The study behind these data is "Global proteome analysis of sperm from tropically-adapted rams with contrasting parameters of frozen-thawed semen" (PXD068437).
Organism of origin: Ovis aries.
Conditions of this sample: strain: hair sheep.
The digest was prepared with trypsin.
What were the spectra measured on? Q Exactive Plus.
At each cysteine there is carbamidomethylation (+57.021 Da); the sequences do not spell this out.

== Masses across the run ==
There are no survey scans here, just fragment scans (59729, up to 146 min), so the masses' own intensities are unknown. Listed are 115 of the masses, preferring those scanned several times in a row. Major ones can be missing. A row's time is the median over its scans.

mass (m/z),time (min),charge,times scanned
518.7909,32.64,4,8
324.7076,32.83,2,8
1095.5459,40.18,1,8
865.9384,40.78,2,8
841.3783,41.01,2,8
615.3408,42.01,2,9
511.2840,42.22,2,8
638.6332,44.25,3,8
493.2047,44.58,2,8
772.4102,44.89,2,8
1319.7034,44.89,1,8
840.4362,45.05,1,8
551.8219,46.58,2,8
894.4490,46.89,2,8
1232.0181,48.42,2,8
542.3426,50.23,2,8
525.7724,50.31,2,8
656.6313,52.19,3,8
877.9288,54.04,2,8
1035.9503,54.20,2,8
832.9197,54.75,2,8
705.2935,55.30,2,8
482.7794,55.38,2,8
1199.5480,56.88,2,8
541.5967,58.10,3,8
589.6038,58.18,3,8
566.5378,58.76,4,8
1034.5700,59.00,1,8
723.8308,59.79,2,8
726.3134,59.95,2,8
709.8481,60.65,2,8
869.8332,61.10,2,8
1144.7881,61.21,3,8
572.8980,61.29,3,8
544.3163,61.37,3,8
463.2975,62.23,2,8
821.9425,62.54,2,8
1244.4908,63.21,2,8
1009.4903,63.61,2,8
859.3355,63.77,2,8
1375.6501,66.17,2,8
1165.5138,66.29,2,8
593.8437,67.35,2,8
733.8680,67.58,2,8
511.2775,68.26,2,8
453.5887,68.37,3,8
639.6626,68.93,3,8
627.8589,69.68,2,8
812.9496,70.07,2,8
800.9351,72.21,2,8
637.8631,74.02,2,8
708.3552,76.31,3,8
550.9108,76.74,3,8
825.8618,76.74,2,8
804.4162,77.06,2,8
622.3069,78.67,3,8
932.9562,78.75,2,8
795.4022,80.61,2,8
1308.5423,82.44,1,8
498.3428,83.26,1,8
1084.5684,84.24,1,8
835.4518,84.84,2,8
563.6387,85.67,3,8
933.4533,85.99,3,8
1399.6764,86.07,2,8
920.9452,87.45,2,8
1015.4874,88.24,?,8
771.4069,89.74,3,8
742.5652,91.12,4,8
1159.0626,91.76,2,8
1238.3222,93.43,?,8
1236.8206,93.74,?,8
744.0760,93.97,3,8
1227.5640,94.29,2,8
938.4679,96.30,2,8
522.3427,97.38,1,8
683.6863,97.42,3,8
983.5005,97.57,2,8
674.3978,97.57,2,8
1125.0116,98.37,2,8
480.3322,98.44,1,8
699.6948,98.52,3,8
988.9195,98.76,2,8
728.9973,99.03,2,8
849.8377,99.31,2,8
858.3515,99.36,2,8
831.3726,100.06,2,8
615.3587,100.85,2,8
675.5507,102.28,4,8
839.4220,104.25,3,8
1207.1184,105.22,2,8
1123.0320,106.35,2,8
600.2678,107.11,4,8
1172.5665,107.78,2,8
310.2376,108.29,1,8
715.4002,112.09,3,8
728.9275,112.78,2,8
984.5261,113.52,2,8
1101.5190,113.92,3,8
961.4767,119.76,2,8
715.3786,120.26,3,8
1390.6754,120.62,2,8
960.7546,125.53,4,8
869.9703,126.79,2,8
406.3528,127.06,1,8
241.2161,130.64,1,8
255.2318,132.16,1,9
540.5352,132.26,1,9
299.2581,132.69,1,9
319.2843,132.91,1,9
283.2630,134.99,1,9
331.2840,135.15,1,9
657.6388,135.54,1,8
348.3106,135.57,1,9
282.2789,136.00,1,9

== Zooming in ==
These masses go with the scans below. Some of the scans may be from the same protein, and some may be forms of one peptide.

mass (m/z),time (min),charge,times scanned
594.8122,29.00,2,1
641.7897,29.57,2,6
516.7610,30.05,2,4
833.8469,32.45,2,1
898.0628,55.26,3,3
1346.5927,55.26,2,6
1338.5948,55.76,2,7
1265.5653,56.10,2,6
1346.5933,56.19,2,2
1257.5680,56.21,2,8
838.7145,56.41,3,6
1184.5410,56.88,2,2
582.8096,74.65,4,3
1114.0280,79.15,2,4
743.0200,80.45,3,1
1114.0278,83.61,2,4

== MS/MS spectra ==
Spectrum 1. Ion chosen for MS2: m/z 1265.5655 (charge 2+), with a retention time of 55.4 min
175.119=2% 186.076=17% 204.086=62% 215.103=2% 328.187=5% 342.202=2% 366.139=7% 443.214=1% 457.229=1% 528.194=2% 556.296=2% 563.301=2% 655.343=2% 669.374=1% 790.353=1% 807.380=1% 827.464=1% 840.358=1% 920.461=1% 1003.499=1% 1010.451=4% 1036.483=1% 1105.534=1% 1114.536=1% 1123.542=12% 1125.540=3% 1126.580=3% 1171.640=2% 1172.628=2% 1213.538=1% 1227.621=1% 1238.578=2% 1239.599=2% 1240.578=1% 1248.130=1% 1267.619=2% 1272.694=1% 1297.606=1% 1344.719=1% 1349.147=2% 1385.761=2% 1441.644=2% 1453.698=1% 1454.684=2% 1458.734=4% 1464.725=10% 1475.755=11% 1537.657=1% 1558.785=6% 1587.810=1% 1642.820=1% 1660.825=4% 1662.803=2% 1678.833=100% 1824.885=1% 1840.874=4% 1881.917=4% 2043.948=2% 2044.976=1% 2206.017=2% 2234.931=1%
Interpretation: VDLIDLGLCNSTR with an N-glycan of about 1054 Da, composition not settled (good, 90%)
From: Acrosin (ACR, Q9GL10)
Fragment assignments:
m/z 175.119: y1
m/z 186.076: oxonium HexNAc-H2O
m/z 204.086: oxonium HexNAc
m/z 215.103: b2
m/z 328.187: b3
m/z 342.202: internal-DLI
m/z 366.139: oxonium HexHexNAc
m/z 457.229: internal-DLID
m/z 528.194: oxonium Hex2HexNAc
m/z 556.296: b5
m/z 669.374: b6
m/z 790.353: y7-NH3
m/z 807.380: y7
m/z 920.461: y8
m/z 1475.755: Y0
m/z 1678.833: Y1
m/z 1881.917: Y2
m/z 2043.948: Y3
m/z 2206.017: Y4

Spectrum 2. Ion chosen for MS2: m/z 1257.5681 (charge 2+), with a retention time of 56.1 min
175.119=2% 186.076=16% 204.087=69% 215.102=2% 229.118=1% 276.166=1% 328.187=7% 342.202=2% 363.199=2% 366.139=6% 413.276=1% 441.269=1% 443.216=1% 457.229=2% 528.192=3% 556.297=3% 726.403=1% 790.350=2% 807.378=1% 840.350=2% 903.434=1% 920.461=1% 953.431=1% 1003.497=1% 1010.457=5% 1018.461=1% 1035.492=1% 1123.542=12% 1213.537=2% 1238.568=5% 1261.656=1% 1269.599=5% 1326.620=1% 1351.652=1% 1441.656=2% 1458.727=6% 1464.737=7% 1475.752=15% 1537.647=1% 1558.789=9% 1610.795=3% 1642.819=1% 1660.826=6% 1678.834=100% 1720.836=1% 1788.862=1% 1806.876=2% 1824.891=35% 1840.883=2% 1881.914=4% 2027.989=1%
Interpretation: VDLIDLGLCN(HexNAc2Hex3Fuc1)STR (good, 90%)
From: Acrosin (ACR, Q9GL10)
Fragment assignments:
m/z 175.119: y1
m/z 186.076: oxonium HexNAc-H2O
m/z 204.087: oxonium HexNAc
m/z 215.102: b2
m/z 229.118: internal-DL
m/z 276.166: y2
m/z 328.187: b3
m/z 342.202: internal-DLI
m/z 363.199: y3
m/z 366.139: oxonium HexHexNAc
m/z 413.276: a4
m/z 441.269: b4
m/z 457.229: internal-DLID
m/z 528.192: oxonium Hex2HexNAc
m/z 556.297: b5
m/z 726.403: b7
m/z 790.350: y7-NH3
m/z 807.378: y7
m/z 903.434: y8-NH3
m/z 920.461: y8
m/z 1018.461: y9-NH3
m/z 1035.492: y9
m/z 1261.656: y11
m/z 1475.752: Y0
m/z 1678.834: Y1
m/z 1824.891: Y1+Fuc
m/z 1881.914: Y2

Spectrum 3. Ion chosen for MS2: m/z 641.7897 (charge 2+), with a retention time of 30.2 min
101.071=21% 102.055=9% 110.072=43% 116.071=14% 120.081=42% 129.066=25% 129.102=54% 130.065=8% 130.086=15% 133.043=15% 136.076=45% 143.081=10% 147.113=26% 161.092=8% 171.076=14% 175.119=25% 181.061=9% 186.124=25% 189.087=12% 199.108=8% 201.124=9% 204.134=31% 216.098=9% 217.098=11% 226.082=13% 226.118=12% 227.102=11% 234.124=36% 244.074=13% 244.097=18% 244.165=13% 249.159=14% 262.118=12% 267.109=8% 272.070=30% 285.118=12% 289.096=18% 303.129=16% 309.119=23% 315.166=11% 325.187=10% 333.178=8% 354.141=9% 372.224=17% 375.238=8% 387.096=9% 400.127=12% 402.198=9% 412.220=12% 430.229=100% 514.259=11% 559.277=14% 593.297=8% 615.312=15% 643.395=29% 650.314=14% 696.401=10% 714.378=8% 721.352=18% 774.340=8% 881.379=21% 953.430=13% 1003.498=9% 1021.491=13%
Interpretation: STNVCAGYPEGK (firm, 99%)
From: Acrosin (ACR, Q9GL10)
Fragment assignments:
m/z 102.055: immonium E
m/z 129.102: y1-H2O
m/z 130.086: y1-NH3
m/z 133.043: immonium C(cam)
m/z 136.076: immonium Y
m/z 147.113: y1
m/z 161.092: a2
m/z 171.076: b2-H2O
m/z 186.124: y2-H2O
m/z 189.087: b2
m/z 204.134: y2
m/z 285.118: b3-H2O
m/z 289.096: internal-CAG
m/z 303.129: b3
m/z 315.166: y3-H2O
m/z 333.178: y3
m/z 402.198: b4
m/z 412.220: y4-H2O
m/z 430.229: y4
m/z 593.297: y5
m/z 650.314: y6
m/z 721.352: y7
m/z 881.379: y8
Probably co-isolated: NFGSYVTHETK [z=2] - b2 262.118, y4 514.259, y5 615.312, y6 714.378, y9 1021.491

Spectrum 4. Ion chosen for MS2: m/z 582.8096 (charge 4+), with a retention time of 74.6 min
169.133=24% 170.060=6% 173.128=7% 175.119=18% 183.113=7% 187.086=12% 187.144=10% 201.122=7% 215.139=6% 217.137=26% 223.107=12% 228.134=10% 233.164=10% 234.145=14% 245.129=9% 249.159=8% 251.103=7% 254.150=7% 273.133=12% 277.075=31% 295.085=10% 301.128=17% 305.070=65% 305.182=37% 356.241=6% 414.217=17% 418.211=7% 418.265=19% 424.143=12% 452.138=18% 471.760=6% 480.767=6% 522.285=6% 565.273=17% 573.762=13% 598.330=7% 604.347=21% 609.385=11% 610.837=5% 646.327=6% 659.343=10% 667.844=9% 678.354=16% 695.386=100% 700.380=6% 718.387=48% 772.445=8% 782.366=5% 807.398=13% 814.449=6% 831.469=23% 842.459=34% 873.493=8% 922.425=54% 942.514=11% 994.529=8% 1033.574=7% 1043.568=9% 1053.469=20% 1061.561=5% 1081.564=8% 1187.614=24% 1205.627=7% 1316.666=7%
Interpretation: AKRPGVYTSTWSYLNWIASK (firm, 99%)
From: Acrosin (ACR, Q9GL10)
Fragment assignments:
m/z 183.113: b2-NH3
m/z 201.122: y4-NH3^2+
m/z 234.145: y2
m/z 254.150: internal-PGV
m/z 305.182: y3
m/z 356.241: b3
m/z 418.265: y4
m/z 471.760: b9-H2O^2+
m/z 480.767: b9^2+
m/z 522.285: b10-H2O^2+
m/z 604.347: y5
m/z 609.385: b6
m/z 667.844: b12^2+
m/z 700.380: y6-H2O
m/z 718.387: y6
m/z 772.445: b7
m/z 814.449: y7-NH3
m/z 831.469: y7
m/z 873.493: b8
m/z 942.514: b9-H2O
m/z 994.529: y8
m/z 1033.574: a10
m/z 1043.568: b10-H2O
m/z 1061.561: b10
m/z 1081.564: y9
m/z 1316.666: b12-H2O

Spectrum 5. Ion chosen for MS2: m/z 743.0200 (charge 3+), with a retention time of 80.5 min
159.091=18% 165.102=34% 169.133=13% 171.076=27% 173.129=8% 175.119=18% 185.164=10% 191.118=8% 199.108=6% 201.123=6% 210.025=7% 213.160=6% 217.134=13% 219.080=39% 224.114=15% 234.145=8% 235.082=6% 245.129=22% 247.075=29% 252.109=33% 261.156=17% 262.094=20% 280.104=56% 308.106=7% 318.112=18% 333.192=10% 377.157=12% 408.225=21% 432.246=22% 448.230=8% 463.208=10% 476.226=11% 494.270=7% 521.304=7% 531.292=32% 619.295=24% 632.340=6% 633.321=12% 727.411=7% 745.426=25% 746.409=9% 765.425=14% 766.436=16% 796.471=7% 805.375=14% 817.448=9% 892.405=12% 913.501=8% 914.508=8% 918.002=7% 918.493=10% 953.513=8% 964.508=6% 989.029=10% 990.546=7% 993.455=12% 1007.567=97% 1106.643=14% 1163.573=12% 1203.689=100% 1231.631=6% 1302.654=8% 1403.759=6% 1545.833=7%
Interpretation: DSAENSYVVVGITSWGVGCAR (good, 90%)
From: Acrosin (ACR, Q9GL10)
Fragment assignments:
m/z 159.091: immonium W
m/z 175.119: y1
m/z 463.208: y4
m/z 619.295: y6
m/z 805.375: y7
m/z 892.405: y8
m/z 993.455: y9
m/z 1163.573: y11

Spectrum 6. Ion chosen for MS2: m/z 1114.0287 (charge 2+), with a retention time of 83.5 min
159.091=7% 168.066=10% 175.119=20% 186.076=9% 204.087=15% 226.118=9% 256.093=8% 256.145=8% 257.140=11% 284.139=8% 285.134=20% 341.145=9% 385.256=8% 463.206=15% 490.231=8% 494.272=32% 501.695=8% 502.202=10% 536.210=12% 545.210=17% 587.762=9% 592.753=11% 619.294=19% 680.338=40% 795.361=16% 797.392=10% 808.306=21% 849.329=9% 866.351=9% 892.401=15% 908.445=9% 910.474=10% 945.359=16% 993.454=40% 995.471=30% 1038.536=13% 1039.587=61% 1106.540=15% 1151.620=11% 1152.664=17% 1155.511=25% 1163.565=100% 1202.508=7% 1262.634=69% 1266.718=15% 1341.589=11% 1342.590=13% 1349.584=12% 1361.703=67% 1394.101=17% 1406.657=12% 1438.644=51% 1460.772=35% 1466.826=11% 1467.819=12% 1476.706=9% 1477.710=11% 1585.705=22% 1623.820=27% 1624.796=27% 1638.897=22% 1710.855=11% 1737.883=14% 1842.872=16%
Same neutral mass as scan 5, in a different charge state, but 3 min later. Shared peaks include that scan's y1, y4, y6, y8, y9 and y11.
Interpretation: DSAENSYVVVGITSWGVGCAR (firm, 99%)
From: Acrosin (ACR, Q9GL10)
Fragment assignments:
m/z 159.091: immonium W
m/z 175.119: y1
m/z 256.093: b3-H2O
m/z 463.206: y4
m/z 619.294: y6
m/z 849.329: b8-NH3
m/z 866.351: b8
m/z 892.401: y8
m/z 993.454: y9
m/z 1106.540: y10
m/z 1163.565: y11
m/z 1262.634: y12
m/z 1361.703: y13
m/z 1460.772: y14
m/z 1623.820: y15
m/z 1710.855: y16

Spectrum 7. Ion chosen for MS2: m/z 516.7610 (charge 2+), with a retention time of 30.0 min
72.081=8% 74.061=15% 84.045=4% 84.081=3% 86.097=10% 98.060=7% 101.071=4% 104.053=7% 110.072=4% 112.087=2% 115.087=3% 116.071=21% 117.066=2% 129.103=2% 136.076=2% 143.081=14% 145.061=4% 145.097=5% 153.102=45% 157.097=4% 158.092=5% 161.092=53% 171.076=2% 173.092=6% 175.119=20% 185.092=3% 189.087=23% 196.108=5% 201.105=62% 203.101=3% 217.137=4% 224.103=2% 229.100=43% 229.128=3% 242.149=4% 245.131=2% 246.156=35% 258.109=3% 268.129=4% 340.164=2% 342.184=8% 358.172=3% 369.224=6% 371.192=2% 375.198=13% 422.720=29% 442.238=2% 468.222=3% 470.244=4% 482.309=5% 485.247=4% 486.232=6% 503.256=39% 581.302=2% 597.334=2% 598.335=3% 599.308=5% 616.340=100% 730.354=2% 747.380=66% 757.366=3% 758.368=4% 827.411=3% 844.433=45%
Interpretation: TSPMLQEAR (firm, 99%)
From: Acrosin (ACR, Q9GL10)
Fragment assignments:
m/z 74.061: a1
m/z 84.045: immonium E-H2O
m/z 86.097: immonium L/I
m/z 101.071: immonium Q
m/z 104.053: immonium M
m/z 112.087: immonium R-NH3
m/z 157.097: internal-SP-CO
m/z 158.092: y1-NH3
m/z 161.092: a2
m/z 171.076: b2-H2O
m/z 175.119: y1
m/z 185.092: internal-SP
m/z 189.087: b2
m/z 201.105: internal-PM-CO
m/z 217.137: internal-ML-CO
m/z 229.100: internal-PM
m/z 229.128: y2-NH3
m/z 242.149: internal-LQ
m/z 245.131: internal-ML
m/z 246.156: y2
m/z 258.109: internal-QE
m/z 268.129: b3-H2O
m/z 342.184: internal-PML
m/z 358.172: y3-NH3
m/z 371.192: internal-LQE
m/z 375.198: y3
m/z 422.720: y7^2+
m/z 470.244: internal-PMLQ
m/z 485.247: y4-H2O
m/z 486.232: y4-NH3
m/z 503.256: y4
m/z 598.335: y5-H2O
m/z 599.308: y5-NH3
m/z 616.340: y5
m/z 730.354: y6-NH3
m/z 747.380: y6
m/z 827.411: y7-NH3
m/z 844.433: y7

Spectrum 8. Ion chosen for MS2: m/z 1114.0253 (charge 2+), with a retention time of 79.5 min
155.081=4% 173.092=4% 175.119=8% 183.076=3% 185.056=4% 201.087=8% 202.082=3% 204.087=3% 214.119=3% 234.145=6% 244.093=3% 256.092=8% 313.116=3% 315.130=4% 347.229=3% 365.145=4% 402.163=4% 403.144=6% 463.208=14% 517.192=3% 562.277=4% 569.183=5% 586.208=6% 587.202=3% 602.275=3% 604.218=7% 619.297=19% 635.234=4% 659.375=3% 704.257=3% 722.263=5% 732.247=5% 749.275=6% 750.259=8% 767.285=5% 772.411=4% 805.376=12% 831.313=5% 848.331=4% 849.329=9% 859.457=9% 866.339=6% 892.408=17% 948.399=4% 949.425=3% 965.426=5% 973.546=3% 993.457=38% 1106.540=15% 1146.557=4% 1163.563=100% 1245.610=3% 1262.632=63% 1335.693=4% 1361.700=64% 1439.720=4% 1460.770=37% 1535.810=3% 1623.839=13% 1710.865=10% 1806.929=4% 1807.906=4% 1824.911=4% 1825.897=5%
The same neutral mass as scan 5, at another charge. Shared peaks include scan 5's y1, y4, y6, y7, y8, y9 and y11.
Interpretation: DSAENSYVVVGITSWGVGCAR (firm, 99%)
From: Acrosin (ACR, Q9GL10)
Fragment assignments:
m/z 173.092: internal-AE-CO
m/z 175.119: y1
m/z 183.076: internal-AE-H2O
m/z 185.056: b2-H2O
m/z 201.087: internal-AE
m/z 202.082: internal-NS
m/z 214.119: internal-GVG
m/z 244.093: internal-EN
m/z 256.092: b3-H2O
m/z 315.130: internal-AEN
m/z 365.145: internal-NSY
m/z 402.163: internal-SAEN
m/z 403.144: b4
m/z 463.208: y4
m/z 517.192: b5
m/z 562.277: y5
m/z 586.208: b6-H2O
m/z 602.275: y6-NH3
m/z 604.218: b6
m/z 619.297: y6
m/z 749.275: b7-H2O
m/z 750.259: b7-NH3
m/z 767.285: b7
m/z 805.376: y7
m/z 849.329: b8-NH3
m/z 892.408: y8
m/z 948.399: b9-NH3
m/z 965.426: b9
m/z 993.457: y9
m/z 1106.540: y10
m/z 1163.563: y11
m/z 1245.610: y12-NH3
m/z 1262.632: y12
m/z 1361.700: y13
m/z 1460.770: y14
m/z 1623.839: y15
m/z 1710.865: y16
m/z 1824.911: y17

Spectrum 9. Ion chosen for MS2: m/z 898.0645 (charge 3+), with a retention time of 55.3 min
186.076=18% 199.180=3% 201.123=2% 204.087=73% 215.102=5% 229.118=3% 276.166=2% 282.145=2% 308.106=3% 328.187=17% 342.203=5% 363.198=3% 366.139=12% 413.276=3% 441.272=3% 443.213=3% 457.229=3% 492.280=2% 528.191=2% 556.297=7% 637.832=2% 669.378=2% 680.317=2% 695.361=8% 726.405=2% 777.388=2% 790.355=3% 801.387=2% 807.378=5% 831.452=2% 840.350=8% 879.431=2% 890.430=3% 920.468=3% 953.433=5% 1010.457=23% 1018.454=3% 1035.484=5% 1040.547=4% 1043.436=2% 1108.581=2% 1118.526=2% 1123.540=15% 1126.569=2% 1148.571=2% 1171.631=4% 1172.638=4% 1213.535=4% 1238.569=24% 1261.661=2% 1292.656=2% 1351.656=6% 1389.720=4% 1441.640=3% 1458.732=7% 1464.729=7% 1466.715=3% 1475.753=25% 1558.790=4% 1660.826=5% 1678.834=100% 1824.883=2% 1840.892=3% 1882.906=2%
Interpretation: VDLIDLGLCNSTR carrying about 1216 Da of N-glycan of unsettled composition (good, 90%)
From: Acrosin (ACR, Q9GL10)
Fragment assignments:
m/z 186.076: oxonium HexNAc-H2O
m/z 201.123: internal-DL-CO
m/z 204.087: oxonium HexNAc
m/z 215.102: b2
m/z 229.118: internal-DL
m/z 276.166: y2
m/z 328.187: b3
m/z 342.203: internal-DLI
m/z 363.198: y3
m/z 366.139: oxonium HexHexNAc
m/z 413.276: a4
m/z 441.272: b4
m/z 457.229: internal-DLID
m/z 528.191: oxonium Hex2HexNAc
m/z 556.297: b5
m/z 669.378: b6
m/z 726.405: b7
m/z 790.355: y7-NH3
m/z 807.378: y7
m/z 920.468: y8
m/z 1018.454: y9-NH3
m/z 1035.484: y9
m/z 1148.571: y10
m/z 1261.661: y11
m/z 1475.753: Y0
m/z 1678.834: Y1

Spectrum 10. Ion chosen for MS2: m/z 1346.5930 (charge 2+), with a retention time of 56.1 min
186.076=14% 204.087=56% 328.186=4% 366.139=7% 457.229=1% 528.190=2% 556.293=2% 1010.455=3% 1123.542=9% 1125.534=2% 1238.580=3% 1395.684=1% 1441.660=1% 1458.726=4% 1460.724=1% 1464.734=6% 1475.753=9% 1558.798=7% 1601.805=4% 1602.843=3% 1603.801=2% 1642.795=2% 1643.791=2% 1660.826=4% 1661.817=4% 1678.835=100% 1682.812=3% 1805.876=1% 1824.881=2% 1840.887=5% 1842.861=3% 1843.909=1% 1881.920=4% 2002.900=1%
Interpretation: none found

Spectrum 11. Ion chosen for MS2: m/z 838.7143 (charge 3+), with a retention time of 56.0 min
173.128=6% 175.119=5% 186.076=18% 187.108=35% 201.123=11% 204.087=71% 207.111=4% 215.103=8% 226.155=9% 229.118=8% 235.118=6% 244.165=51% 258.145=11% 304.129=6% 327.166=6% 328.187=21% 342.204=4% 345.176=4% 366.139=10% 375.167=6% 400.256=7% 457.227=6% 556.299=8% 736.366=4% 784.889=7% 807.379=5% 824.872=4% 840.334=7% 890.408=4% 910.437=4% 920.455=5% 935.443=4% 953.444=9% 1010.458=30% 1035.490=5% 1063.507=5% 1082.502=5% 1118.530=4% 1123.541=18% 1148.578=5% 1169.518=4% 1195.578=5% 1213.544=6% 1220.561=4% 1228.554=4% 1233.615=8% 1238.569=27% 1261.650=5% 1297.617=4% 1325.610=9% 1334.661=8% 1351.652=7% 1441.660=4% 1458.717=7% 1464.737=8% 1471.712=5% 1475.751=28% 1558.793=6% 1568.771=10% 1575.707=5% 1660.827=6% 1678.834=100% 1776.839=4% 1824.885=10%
Interpretation: VDLIDLGLCN(HexNAc2Hex3Fuc1)STR (good, 90%)
From: Acrosin (ACR, Q9GL10)
Fragment assignments:
m/z 175.119: y1
m/z 186.076: oxonium HexNAc-H2O
m/z 187.108: a2
m/z 201.123: internal-DL-CO
m/z 204.087: oxonium HexNAc
m/z 215.103: b2
m/z 229.118: internal-DL
m/z 328.187: b3
m/z 342.204: internal-DLI
m/z 366.139: oxonium HexHexNAc
m/z 457.227: internal-DLID
m/z 556.299: b5
m/z 807.379: y7
m/z 920.455: y8
m/z 1035.490: y9
m/z 1148.578: y10
m/z 1261.650: y11
m/z 1475.751: Y0
m/z 1678.834: Y1
m/z 1824.885: Y1+Fuc

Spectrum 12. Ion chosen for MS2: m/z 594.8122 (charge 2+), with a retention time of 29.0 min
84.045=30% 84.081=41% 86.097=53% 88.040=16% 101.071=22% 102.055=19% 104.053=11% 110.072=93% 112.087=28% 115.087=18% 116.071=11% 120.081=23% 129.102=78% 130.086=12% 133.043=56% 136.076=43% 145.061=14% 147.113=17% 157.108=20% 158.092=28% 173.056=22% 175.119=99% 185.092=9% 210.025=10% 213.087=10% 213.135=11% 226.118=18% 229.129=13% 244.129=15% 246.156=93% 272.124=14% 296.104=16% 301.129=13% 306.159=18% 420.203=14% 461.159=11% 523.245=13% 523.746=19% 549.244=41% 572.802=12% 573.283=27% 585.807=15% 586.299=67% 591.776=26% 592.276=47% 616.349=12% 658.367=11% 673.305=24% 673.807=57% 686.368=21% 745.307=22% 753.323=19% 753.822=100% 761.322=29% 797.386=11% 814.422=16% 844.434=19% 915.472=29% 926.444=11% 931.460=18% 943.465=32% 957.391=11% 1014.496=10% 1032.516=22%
Against scan 7, the neutral mass is about 156.10 Da heavier. Recurring here: that scan's y1, y2, y5 and y7.
Interpretation: RTSPMLQEAR (firm, 99%)
From: Acrosin (ACR, Q9GL10)
Fragment assignments:
m/z 84.045: immonium E-H2O
m/z 86.097: immonium L/I
m/z 101.071: immonium Q
m/z 102.055: immonium E
m/z 104.053: immonium M
m/z 112.087: immonium R-NH3
m/z 157.108: y1-H2O
m/z 158.092: y1-NH3
m/z 175.119: y1
m/z 229.129: y2-NH3
m/z 246.156: y2
m/z 573.283: b5
m/z 585.807: precursor-H2O^2+
m/z 586.299: precursor-NH3^2+
m/z 616.349: y5
m/z 658.367: a6
m/z 686.368: b6
m/z 797.386: b7-NH3
m/z 814.422: b7
m/z 844.434: y7
m/z 915.472: a8
m/z 926.444: b8-NH3
m/z 931.460: y8
m/z 943.465: b8
m/z 1014.496: b9
m/z 1032.516: y9

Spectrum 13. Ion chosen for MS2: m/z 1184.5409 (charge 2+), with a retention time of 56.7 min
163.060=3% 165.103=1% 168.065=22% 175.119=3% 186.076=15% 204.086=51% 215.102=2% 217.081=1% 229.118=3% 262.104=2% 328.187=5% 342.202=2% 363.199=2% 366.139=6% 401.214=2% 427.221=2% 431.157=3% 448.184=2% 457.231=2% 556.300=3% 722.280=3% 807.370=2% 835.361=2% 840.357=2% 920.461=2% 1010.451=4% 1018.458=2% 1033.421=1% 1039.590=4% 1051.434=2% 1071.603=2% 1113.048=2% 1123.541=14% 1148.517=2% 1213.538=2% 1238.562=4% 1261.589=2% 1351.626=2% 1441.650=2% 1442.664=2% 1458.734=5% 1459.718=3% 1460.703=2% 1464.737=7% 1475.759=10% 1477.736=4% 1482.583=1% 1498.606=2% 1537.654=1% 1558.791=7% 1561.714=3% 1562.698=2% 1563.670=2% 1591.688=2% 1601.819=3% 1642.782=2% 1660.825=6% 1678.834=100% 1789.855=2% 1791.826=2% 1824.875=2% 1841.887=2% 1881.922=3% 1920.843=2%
Interpretation: VDLIDLGLCNSTR carrying about 892 Da of N-glycan of unsettled composition (good, 90%)
From: Acrosin (ACR, Q9GL10)
Fragment assignments:
m/z 168.065: oxonium HexNAc-2H2O
m/z 175.119: y1
m/z 186.076: oxonium HexNAc-H2O
m/z 204.086: oxonium HexNAc
m/z 215.102: b2
m/z 229.118: internal-DL
m/z 328.187: b3
m/z 342.202: internal-DLI
m/z 363.199: y3
m/z 366.139: oxonium HexHexNAc
m/z 457.231: internal-DLID
m/z 556.300: b5
m/z 807.370: y7
m/z 920.461: y8
m/z 1018.458: y9-NH3
m/z 1475.759: Y0
m/z 1678.834: Y1
m/z 1881.922: Y2

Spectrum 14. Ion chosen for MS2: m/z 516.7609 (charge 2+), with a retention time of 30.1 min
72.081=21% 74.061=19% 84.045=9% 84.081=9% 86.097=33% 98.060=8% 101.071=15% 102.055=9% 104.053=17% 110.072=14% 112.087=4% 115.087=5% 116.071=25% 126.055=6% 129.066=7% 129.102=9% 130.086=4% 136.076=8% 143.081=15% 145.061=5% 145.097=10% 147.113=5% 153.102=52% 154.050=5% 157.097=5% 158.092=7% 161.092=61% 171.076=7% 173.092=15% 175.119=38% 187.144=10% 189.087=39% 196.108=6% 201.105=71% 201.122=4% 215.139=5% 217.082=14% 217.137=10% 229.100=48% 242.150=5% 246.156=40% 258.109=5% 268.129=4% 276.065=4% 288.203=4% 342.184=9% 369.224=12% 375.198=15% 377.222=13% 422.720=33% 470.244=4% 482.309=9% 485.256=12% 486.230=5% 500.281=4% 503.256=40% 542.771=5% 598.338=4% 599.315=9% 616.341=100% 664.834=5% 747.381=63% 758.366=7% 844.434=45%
The same precursor as scan 7 and at about the same time. The peaks in common include scan 7's y1, y2, y3, y4, y5, y6, y7 and y7^2+.
Interpretation: TSPMLQEAR (firm, 99%)
From: Acrosin (ACR, Q9GL10)
Fragment assignments:
m/z 74.061: a1
m/z 84.045: immonium E-H2O
m/z 86.097: immonium L/I
m/z 101.071: immonium Q
m/z 102.055: immonium E
m/z 104.053: immonium M
m/z 112.087: immonium R-NH3
m/z 158.092: y1-NH3
m/z 161.092: a2
m/z 171.076: b2-H2O
m/z 175.119: y1
m/z 189.087: b2
m/z 201.105: internal-PM-CO
m/z 229.100: internal-PM
m/z 242.150: internal-LQ
m/z 246.156: y2
m/z 258.109: internal-QE
m/z 268.129: b3-H2O
m/z 342.184: internal-PML
m/z 375.198: y3
m/z 422.720: y7^2+
m/z 470.244: internal-PMLQ
m/z 486.230: y4-NH3
m/z 503.256: y4
m/z 599.315: y5-NH3
m/z 616.341: y5
m/z 747.381: y6
m/z 844.434: y7

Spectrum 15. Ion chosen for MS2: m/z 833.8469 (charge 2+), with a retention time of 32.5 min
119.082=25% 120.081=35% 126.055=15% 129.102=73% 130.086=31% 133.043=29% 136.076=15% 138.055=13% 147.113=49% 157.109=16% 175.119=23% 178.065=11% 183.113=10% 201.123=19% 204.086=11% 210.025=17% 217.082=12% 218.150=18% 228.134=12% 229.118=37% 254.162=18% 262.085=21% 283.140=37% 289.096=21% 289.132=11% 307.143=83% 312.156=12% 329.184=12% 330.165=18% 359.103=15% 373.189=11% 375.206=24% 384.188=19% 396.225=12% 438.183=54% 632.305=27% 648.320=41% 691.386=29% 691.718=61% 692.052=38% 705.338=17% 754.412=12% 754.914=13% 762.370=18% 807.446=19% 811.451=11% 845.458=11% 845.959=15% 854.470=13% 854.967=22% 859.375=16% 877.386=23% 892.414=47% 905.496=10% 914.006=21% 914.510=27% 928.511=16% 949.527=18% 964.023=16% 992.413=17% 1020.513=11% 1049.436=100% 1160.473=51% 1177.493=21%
Interpretation: IDTCQGDS(fo)GGPLMCK (good, 90%)
From: Acrosin (ACR, Q9GL10)
Fragment assignments:
m/z 129.102: y1-H2O
m/z 130.086: y1-NH3
m/z 133.043: immonium C(cam)
m/z 147.113: y1
m/z 201.123: a2
m/z 229.118: b2
m/z 289.132: y2-H2O
m/z 307.143: y2
m/z 312.156: b3-H2O
m/z 330.165: b3
m/z 438.183: y3
m/z 648.320: y5
m/z 705.338: y6
m/z 762.370: y7
m/z 859.375: y8-H2O
m/z 877.386: y8
m/z 992.413: y9
m/z 1049.436: y10
m/z 1160.473: y11-NH3
m/z 1177.493: y11

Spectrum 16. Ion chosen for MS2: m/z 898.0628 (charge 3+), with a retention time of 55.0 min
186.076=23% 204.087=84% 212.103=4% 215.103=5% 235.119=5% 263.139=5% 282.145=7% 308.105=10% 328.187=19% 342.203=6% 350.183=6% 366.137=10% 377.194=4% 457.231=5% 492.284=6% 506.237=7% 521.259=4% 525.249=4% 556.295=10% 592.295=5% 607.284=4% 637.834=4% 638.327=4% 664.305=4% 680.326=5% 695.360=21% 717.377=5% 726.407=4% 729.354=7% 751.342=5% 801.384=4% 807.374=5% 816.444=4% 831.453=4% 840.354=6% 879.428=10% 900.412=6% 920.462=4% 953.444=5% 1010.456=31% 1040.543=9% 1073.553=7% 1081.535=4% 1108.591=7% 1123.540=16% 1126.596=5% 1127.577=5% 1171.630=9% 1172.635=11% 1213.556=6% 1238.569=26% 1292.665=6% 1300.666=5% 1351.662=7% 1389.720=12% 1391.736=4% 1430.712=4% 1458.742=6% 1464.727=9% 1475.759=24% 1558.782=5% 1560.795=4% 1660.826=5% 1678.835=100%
Interpretation: VDLIDLGLCN(HexNAc2Hex5)STR (good, 90%)
From: Acrosin (ACR, Q9GL10)
Fragment assignments:
m/z 186.076: oxonium HexNAc-H2O
m/z 204.087: oxonium HexNAc
m/z 215.103: b2
m/z 328.187: b3
m/z 342.203: internal-DLI
m/z 366.137: oxonium HexHexNAc
m/z 457.231: internal-DLID
m/z 556.295: b5
m/z 680.326: y12-NH3^2+
m/z 726.407: b7
m/z 807.374: y7
m/z 920.462: y8
m/z 1475.759: Y0
m/z 1678.835: Y1

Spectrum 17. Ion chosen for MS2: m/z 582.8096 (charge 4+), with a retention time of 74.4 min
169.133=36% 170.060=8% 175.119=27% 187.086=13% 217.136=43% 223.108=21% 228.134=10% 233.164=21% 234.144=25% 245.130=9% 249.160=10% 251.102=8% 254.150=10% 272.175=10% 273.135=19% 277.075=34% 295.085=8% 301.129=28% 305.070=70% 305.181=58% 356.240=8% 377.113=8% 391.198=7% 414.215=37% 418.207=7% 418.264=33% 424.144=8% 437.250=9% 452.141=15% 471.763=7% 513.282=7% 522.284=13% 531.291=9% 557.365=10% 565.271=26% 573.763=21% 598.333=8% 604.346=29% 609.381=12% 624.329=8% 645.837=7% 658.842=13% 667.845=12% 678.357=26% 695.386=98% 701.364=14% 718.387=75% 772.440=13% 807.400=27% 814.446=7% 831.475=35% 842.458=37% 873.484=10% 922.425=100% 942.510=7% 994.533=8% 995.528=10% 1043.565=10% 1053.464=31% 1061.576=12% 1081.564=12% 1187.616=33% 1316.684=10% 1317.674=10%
The same precursor as scan 4 and at about the same time. Recurring here: scan 4's y2, y3, y4, y5, y6, y7, y8 and y9.
Interpretation: AKRPGVYTSTWSYLNWIASK (firm, 99%)
From: Acrosin (ACR, Q9GL10)
Fragment assignments:
m/z 234.144: y2
m/z 254.150: internal-PGV
m/z 305.181: y3
m/z 356.240: b3
m/z 391.198: internal-YLN
m/z 414.215: internal-LNW
m/z 418.264: y4
m/z 437.250: b8^2+
m/z 471.763: b9-H2O^2+
m/z 522.284: b10-H2O^2+
m/z 531.291: b10^2+
m/z 604.346: y5
m/z 609.381: b6
m/z 624.329: b11^2+
m/z 658.842: b12-H2O^2+
m/z 667.845: b12^2+
m/z 701.364: y6-NH3
m/z 718.387: y6
m/z 772.440: b7
m/z 814.446: y7-NH3
m/z 831.475: y7
m/z 873.484: b8
m/z 942.510: b9-H2O
m/z 994.533: y8
m/z 1043.565: b10-H2O
m/z 1061.576: b10
m/z 1081.564: y9
m/z 1316.684: b12-H2O

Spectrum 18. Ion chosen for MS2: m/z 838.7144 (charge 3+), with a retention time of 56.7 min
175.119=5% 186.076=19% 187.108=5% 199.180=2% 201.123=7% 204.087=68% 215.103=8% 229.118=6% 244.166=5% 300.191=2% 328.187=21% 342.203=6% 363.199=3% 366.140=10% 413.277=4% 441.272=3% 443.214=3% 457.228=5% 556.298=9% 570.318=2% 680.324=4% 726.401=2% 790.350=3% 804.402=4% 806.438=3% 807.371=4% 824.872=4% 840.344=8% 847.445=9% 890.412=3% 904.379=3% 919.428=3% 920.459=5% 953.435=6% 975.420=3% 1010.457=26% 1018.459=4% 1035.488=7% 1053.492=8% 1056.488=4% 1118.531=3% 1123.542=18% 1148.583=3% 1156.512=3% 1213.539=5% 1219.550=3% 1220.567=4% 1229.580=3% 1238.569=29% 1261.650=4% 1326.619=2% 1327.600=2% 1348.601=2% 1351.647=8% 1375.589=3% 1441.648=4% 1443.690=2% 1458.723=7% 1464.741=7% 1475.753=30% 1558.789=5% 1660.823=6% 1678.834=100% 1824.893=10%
Interpretation: VDLIDLGLCN(HexNAc2Hex3Fuc1)STR (good, 90%)
From: Acrosin (ACR, Q9GL10)
Fragment assignments:
m/z 175.119: y1
m/z 186.076: oxonium HexNAc-H2O
m/z 187.108: a2
m/z 201.123: internal-DL-CO
m/z 204.087: oxonium HexNAc
m/z 215.103: b2
m/z 229.118: internal-DL
m/z 300.191: a3
m/z 328.187: b3
m/z 342.203: internal-DLI
m/z 363.199: y3
m/z 366.140: oxonium HexHexNAc
m/z 413.277: a4
m/z 441.272: b4
m/z 457.228: internal-DLID
m/z 556.298: b5
m/z 680.324: y12-NH3^2+
m/z 726.401: b7
m/z 790.350: y7-NH3
m/z 807.371: y7
m/z 920.459: y8
m/z 1018.459: y9-NH3
m/z 1035.488: y9
m/z 1148.583: y10
m/z 1261.650: y11
m/z 1475.753: Y0
m/z 1678.834: Y1
m/z 1824.893: Y1+Fuc

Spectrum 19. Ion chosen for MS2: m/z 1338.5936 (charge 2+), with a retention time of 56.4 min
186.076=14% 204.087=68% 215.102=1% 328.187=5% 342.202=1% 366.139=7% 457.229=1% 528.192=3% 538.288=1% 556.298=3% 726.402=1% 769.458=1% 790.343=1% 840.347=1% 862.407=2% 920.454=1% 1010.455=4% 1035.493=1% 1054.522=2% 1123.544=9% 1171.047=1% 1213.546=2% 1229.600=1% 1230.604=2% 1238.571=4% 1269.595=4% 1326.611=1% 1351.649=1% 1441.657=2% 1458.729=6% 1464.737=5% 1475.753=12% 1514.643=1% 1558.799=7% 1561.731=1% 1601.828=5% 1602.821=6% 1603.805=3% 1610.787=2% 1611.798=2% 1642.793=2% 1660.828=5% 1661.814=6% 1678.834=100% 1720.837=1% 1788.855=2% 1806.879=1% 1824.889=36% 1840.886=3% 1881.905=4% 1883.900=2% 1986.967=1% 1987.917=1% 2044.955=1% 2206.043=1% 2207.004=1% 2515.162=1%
Interpretation: VDLIDLGLCN(HexNAc2Hex4Fuc1)STR (good, 90%)
From: Acrosin (ACR, Q9GL10)
Fragment assignments:
m/z 186.076: oxonium HexNAc-H2O
m/z 204.087: oxonium HexNAc
m/z 215.102: b2
m/z 328.187: b3
m/z 342.202: internal-DLI
m/z 366.139: oxonium HexHexNAc
m/z 457.229: internal-DLID
m/z 528.192: oxonium Hex2HexNAc
m/z 538.288: b5-H2O
m/z 556.298: b5
m/z 726.402: b7
m/z 790.343: y7-NH3
m/z 920.454: y8
m/z 1035.493: y9
m/z 1475.753: Y0
m/z 1678.834: Y1
m/z 1824.889: Y1+Fuc
m/z 1881.905: Y2

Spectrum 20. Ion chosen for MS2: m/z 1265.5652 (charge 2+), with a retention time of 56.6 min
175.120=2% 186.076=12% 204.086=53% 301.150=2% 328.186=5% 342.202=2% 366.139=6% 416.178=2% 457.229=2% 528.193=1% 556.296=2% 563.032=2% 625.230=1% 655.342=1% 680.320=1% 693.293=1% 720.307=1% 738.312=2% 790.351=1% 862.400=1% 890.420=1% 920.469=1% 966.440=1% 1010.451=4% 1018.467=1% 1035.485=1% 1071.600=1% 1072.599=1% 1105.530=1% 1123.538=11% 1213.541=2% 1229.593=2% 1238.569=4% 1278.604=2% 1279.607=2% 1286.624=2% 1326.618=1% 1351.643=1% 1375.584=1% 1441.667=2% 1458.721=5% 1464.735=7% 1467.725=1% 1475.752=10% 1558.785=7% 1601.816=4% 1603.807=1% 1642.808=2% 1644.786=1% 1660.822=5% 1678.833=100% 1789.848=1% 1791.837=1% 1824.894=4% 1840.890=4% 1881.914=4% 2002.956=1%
Interpretation: VDLIDLGLCNSTR carrying about 1054 Da of N-glycan of unsettled composition (good, 90%)
From: Acrosin (ACR, Q9GL10)
Fragment assignments:
m/z 175.120: y1
m/z 186.076: oxonium HexNAc-H2O
m/z 204.086: oxonium HexNAc
m/z 328.186: b3
m/z 342.202: internal-DLI
m/z 366.139: oxonium HexHexNAc
m/z 457.229: internal-DLID
m/z 528.193: oxonium Hex2HexNAc
m/z 556.296: b5
m/z 790.351: y7-NH3
m/z 920.469: y8
m/z 1018.467: y9-NH3
m/z 1035.485: y9
m/z 1475.752: Y0
m/z 1678.833: Y1
m/z 1881.914: Y2

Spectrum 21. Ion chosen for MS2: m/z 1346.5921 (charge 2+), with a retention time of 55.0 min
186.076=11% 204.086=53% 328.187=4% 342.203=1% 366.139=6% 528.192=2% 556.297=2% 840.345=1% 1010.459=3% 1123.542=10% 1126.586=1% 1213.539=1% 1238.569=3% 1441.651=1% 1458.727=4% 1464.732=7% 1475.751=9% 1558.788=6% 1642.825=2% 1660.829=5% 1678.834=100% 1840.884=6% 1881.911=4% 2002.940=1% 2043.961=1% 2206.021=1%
Interpretation: no peptide assigned

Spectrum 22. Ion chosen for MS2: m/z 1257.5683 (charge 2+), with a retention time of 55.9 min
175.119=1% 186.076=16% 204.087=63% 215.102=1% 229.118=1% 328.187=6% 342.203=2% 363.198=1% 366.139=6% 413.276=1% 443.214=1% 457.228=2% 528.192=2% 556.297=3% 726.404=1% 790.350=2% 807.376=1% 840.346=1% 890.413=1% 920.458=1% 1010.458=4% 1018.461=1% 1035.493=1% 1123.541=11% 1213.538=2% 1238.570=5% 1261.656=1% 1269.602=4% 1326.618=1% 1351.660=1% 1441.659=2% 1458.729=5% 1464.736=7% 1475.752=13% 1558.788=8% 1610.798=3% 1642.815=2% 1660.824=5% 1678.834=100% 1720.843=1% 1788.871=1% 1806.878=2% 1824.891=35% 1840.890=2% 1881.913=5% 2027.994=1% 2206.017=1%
Interpretation: VDLIDLGLCN(HexNAc2Hex3Fuc1)STR (good, 90%)
From: Acrosin (ACR, Q9GL10)
Fragment assignments:
m/z 175.119: y1
m/z 186.076: oxonium HexNAc-H2O
m/z 204.087: oxonium HexNAc
m/z 215.102: b2
m/z 229.118: internal-DL
m/z 328.187: b3
m/z 342.203: internal-DLI
m/z 363.198: y3
m/z 366.139: oxonium HexHexNAc
m/z 457.228: internal-DLID
m/z 528.192: oxonium Hex2HexNAc
m/z 556.297: b5
m/z 726.404: b7
m/z 790.350: y7-NH3
m/z 807.376: y7
m/z 920.458: y8
m/z 1018.461: y9-NH3
m/z 1035.493: y9
m/z 1261.656: y11
m/z 1475.752: Y0
m/z 1678.834: Y1
m/z 1824.891: Y1+Fuc
m/z 1881.913: Y2
m/z 2206.017: Y4

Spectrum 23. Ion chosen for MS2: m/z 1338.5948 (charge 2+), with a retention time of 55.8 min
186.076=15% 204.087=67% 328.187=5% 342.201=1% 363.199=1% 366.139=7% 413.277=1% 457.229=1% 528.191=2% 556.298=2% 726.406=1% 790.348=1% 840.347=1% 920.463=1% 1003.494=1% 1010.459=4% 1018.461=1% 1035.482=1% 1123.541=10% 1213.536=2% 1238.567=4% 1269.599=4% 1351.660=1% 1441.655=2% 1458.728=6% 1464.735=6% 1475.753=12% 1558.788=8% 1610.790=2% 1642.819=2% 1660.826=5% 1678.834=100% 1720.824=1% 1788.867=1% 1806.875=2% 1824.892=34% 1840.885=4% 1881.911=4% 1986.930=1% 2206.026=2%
Interpretation: VDLIDLGLCN(HexNAc2Hex4Fuc1)STR (good, 90%)
From: Acrosin (ACR, Q9GL10)
Fragment assignments:
m/z 186.076: oxonium HexNAc-H2O
m/z 204.087: oxonium HexNAc
m/z 328.187: b3
m/z 342.201: internal-DLI
m/z 363.199: y3
m/z 366.139: oxonium HexHexNAc
m/z 457.229: internal-DLID
m/z 528.191: oxonium Hex2HexNAc
m/z 556.298: b5
m/z 726.406: b7
m/z 790.348: y7-NH3
m/z 920.463: y8
m/z 1018.461: y9-NH3
m/z 1035.482: y9
m/z 1475.753: Y0
m/z 1678.834: Y1
m/z 1824.892: Y1+Fuc
m/z 1881.911: Y2
m/z 2206.026: Y4

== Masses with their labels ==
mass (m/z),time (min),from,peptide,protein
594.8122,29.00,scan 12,RTSPMLQEAR,ACR
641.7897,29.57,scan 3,STNVCAGYPEGK,ACR
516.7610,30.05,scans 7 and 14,TSPMLQEAR,ACR
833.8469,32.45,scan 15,IDTCQGDS(fo)GGPLMCK,ACR
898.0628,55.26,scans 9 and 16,"VDLIDLGLCNSTR with an N-glycan of about 1216 Da, composition not settled",ACR
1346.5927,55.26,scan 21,unlabelled,-
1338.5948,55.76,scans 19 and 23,VDLIDLGLCN(HexNAc2Hex4Fuc1)STR,ACR
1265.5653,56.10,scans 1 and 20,"VDLIDLGLCNSTR, glycosylated (about 1054 Da of glycan, composition uncertain)",ACR
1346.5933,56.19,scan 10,unlabelled,-
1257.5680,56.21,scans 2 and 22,VDLIDLGLCN(HexNAc2Hex3Fuc1)STR,ACR
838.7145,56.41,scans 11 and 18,VDLIDLGLCN(HexNAc2Hex3Fuc1)STR,ACR
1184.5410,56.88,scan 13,VDLIDLGLCNSTR plus an N-glycan near 892 Da; its composition is open,ACR
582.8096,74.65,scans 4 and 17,AKRPGVYTSTWSYLNWIASK,ACR
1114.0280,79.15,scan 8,DSAENSYVVVGITSWGVGCAR,ACR
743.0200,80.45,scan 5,DSAENSYVVVGITSWGVGCAR,ACR
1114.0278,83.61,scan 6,DSAENSYVVVGITSWGVGCAR,ACR

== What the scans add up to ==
- Scans 1, 2, 3, 4, 5, 6, 7, 8, 9, 11, 12, 13, 14, 15, 16, 17, 18, 19, 20, 22 and 23: 7 peptides of Acrosin (ACR, Q9GL10). These scans cover residues 189-211 and 219-286 of its 329 residues.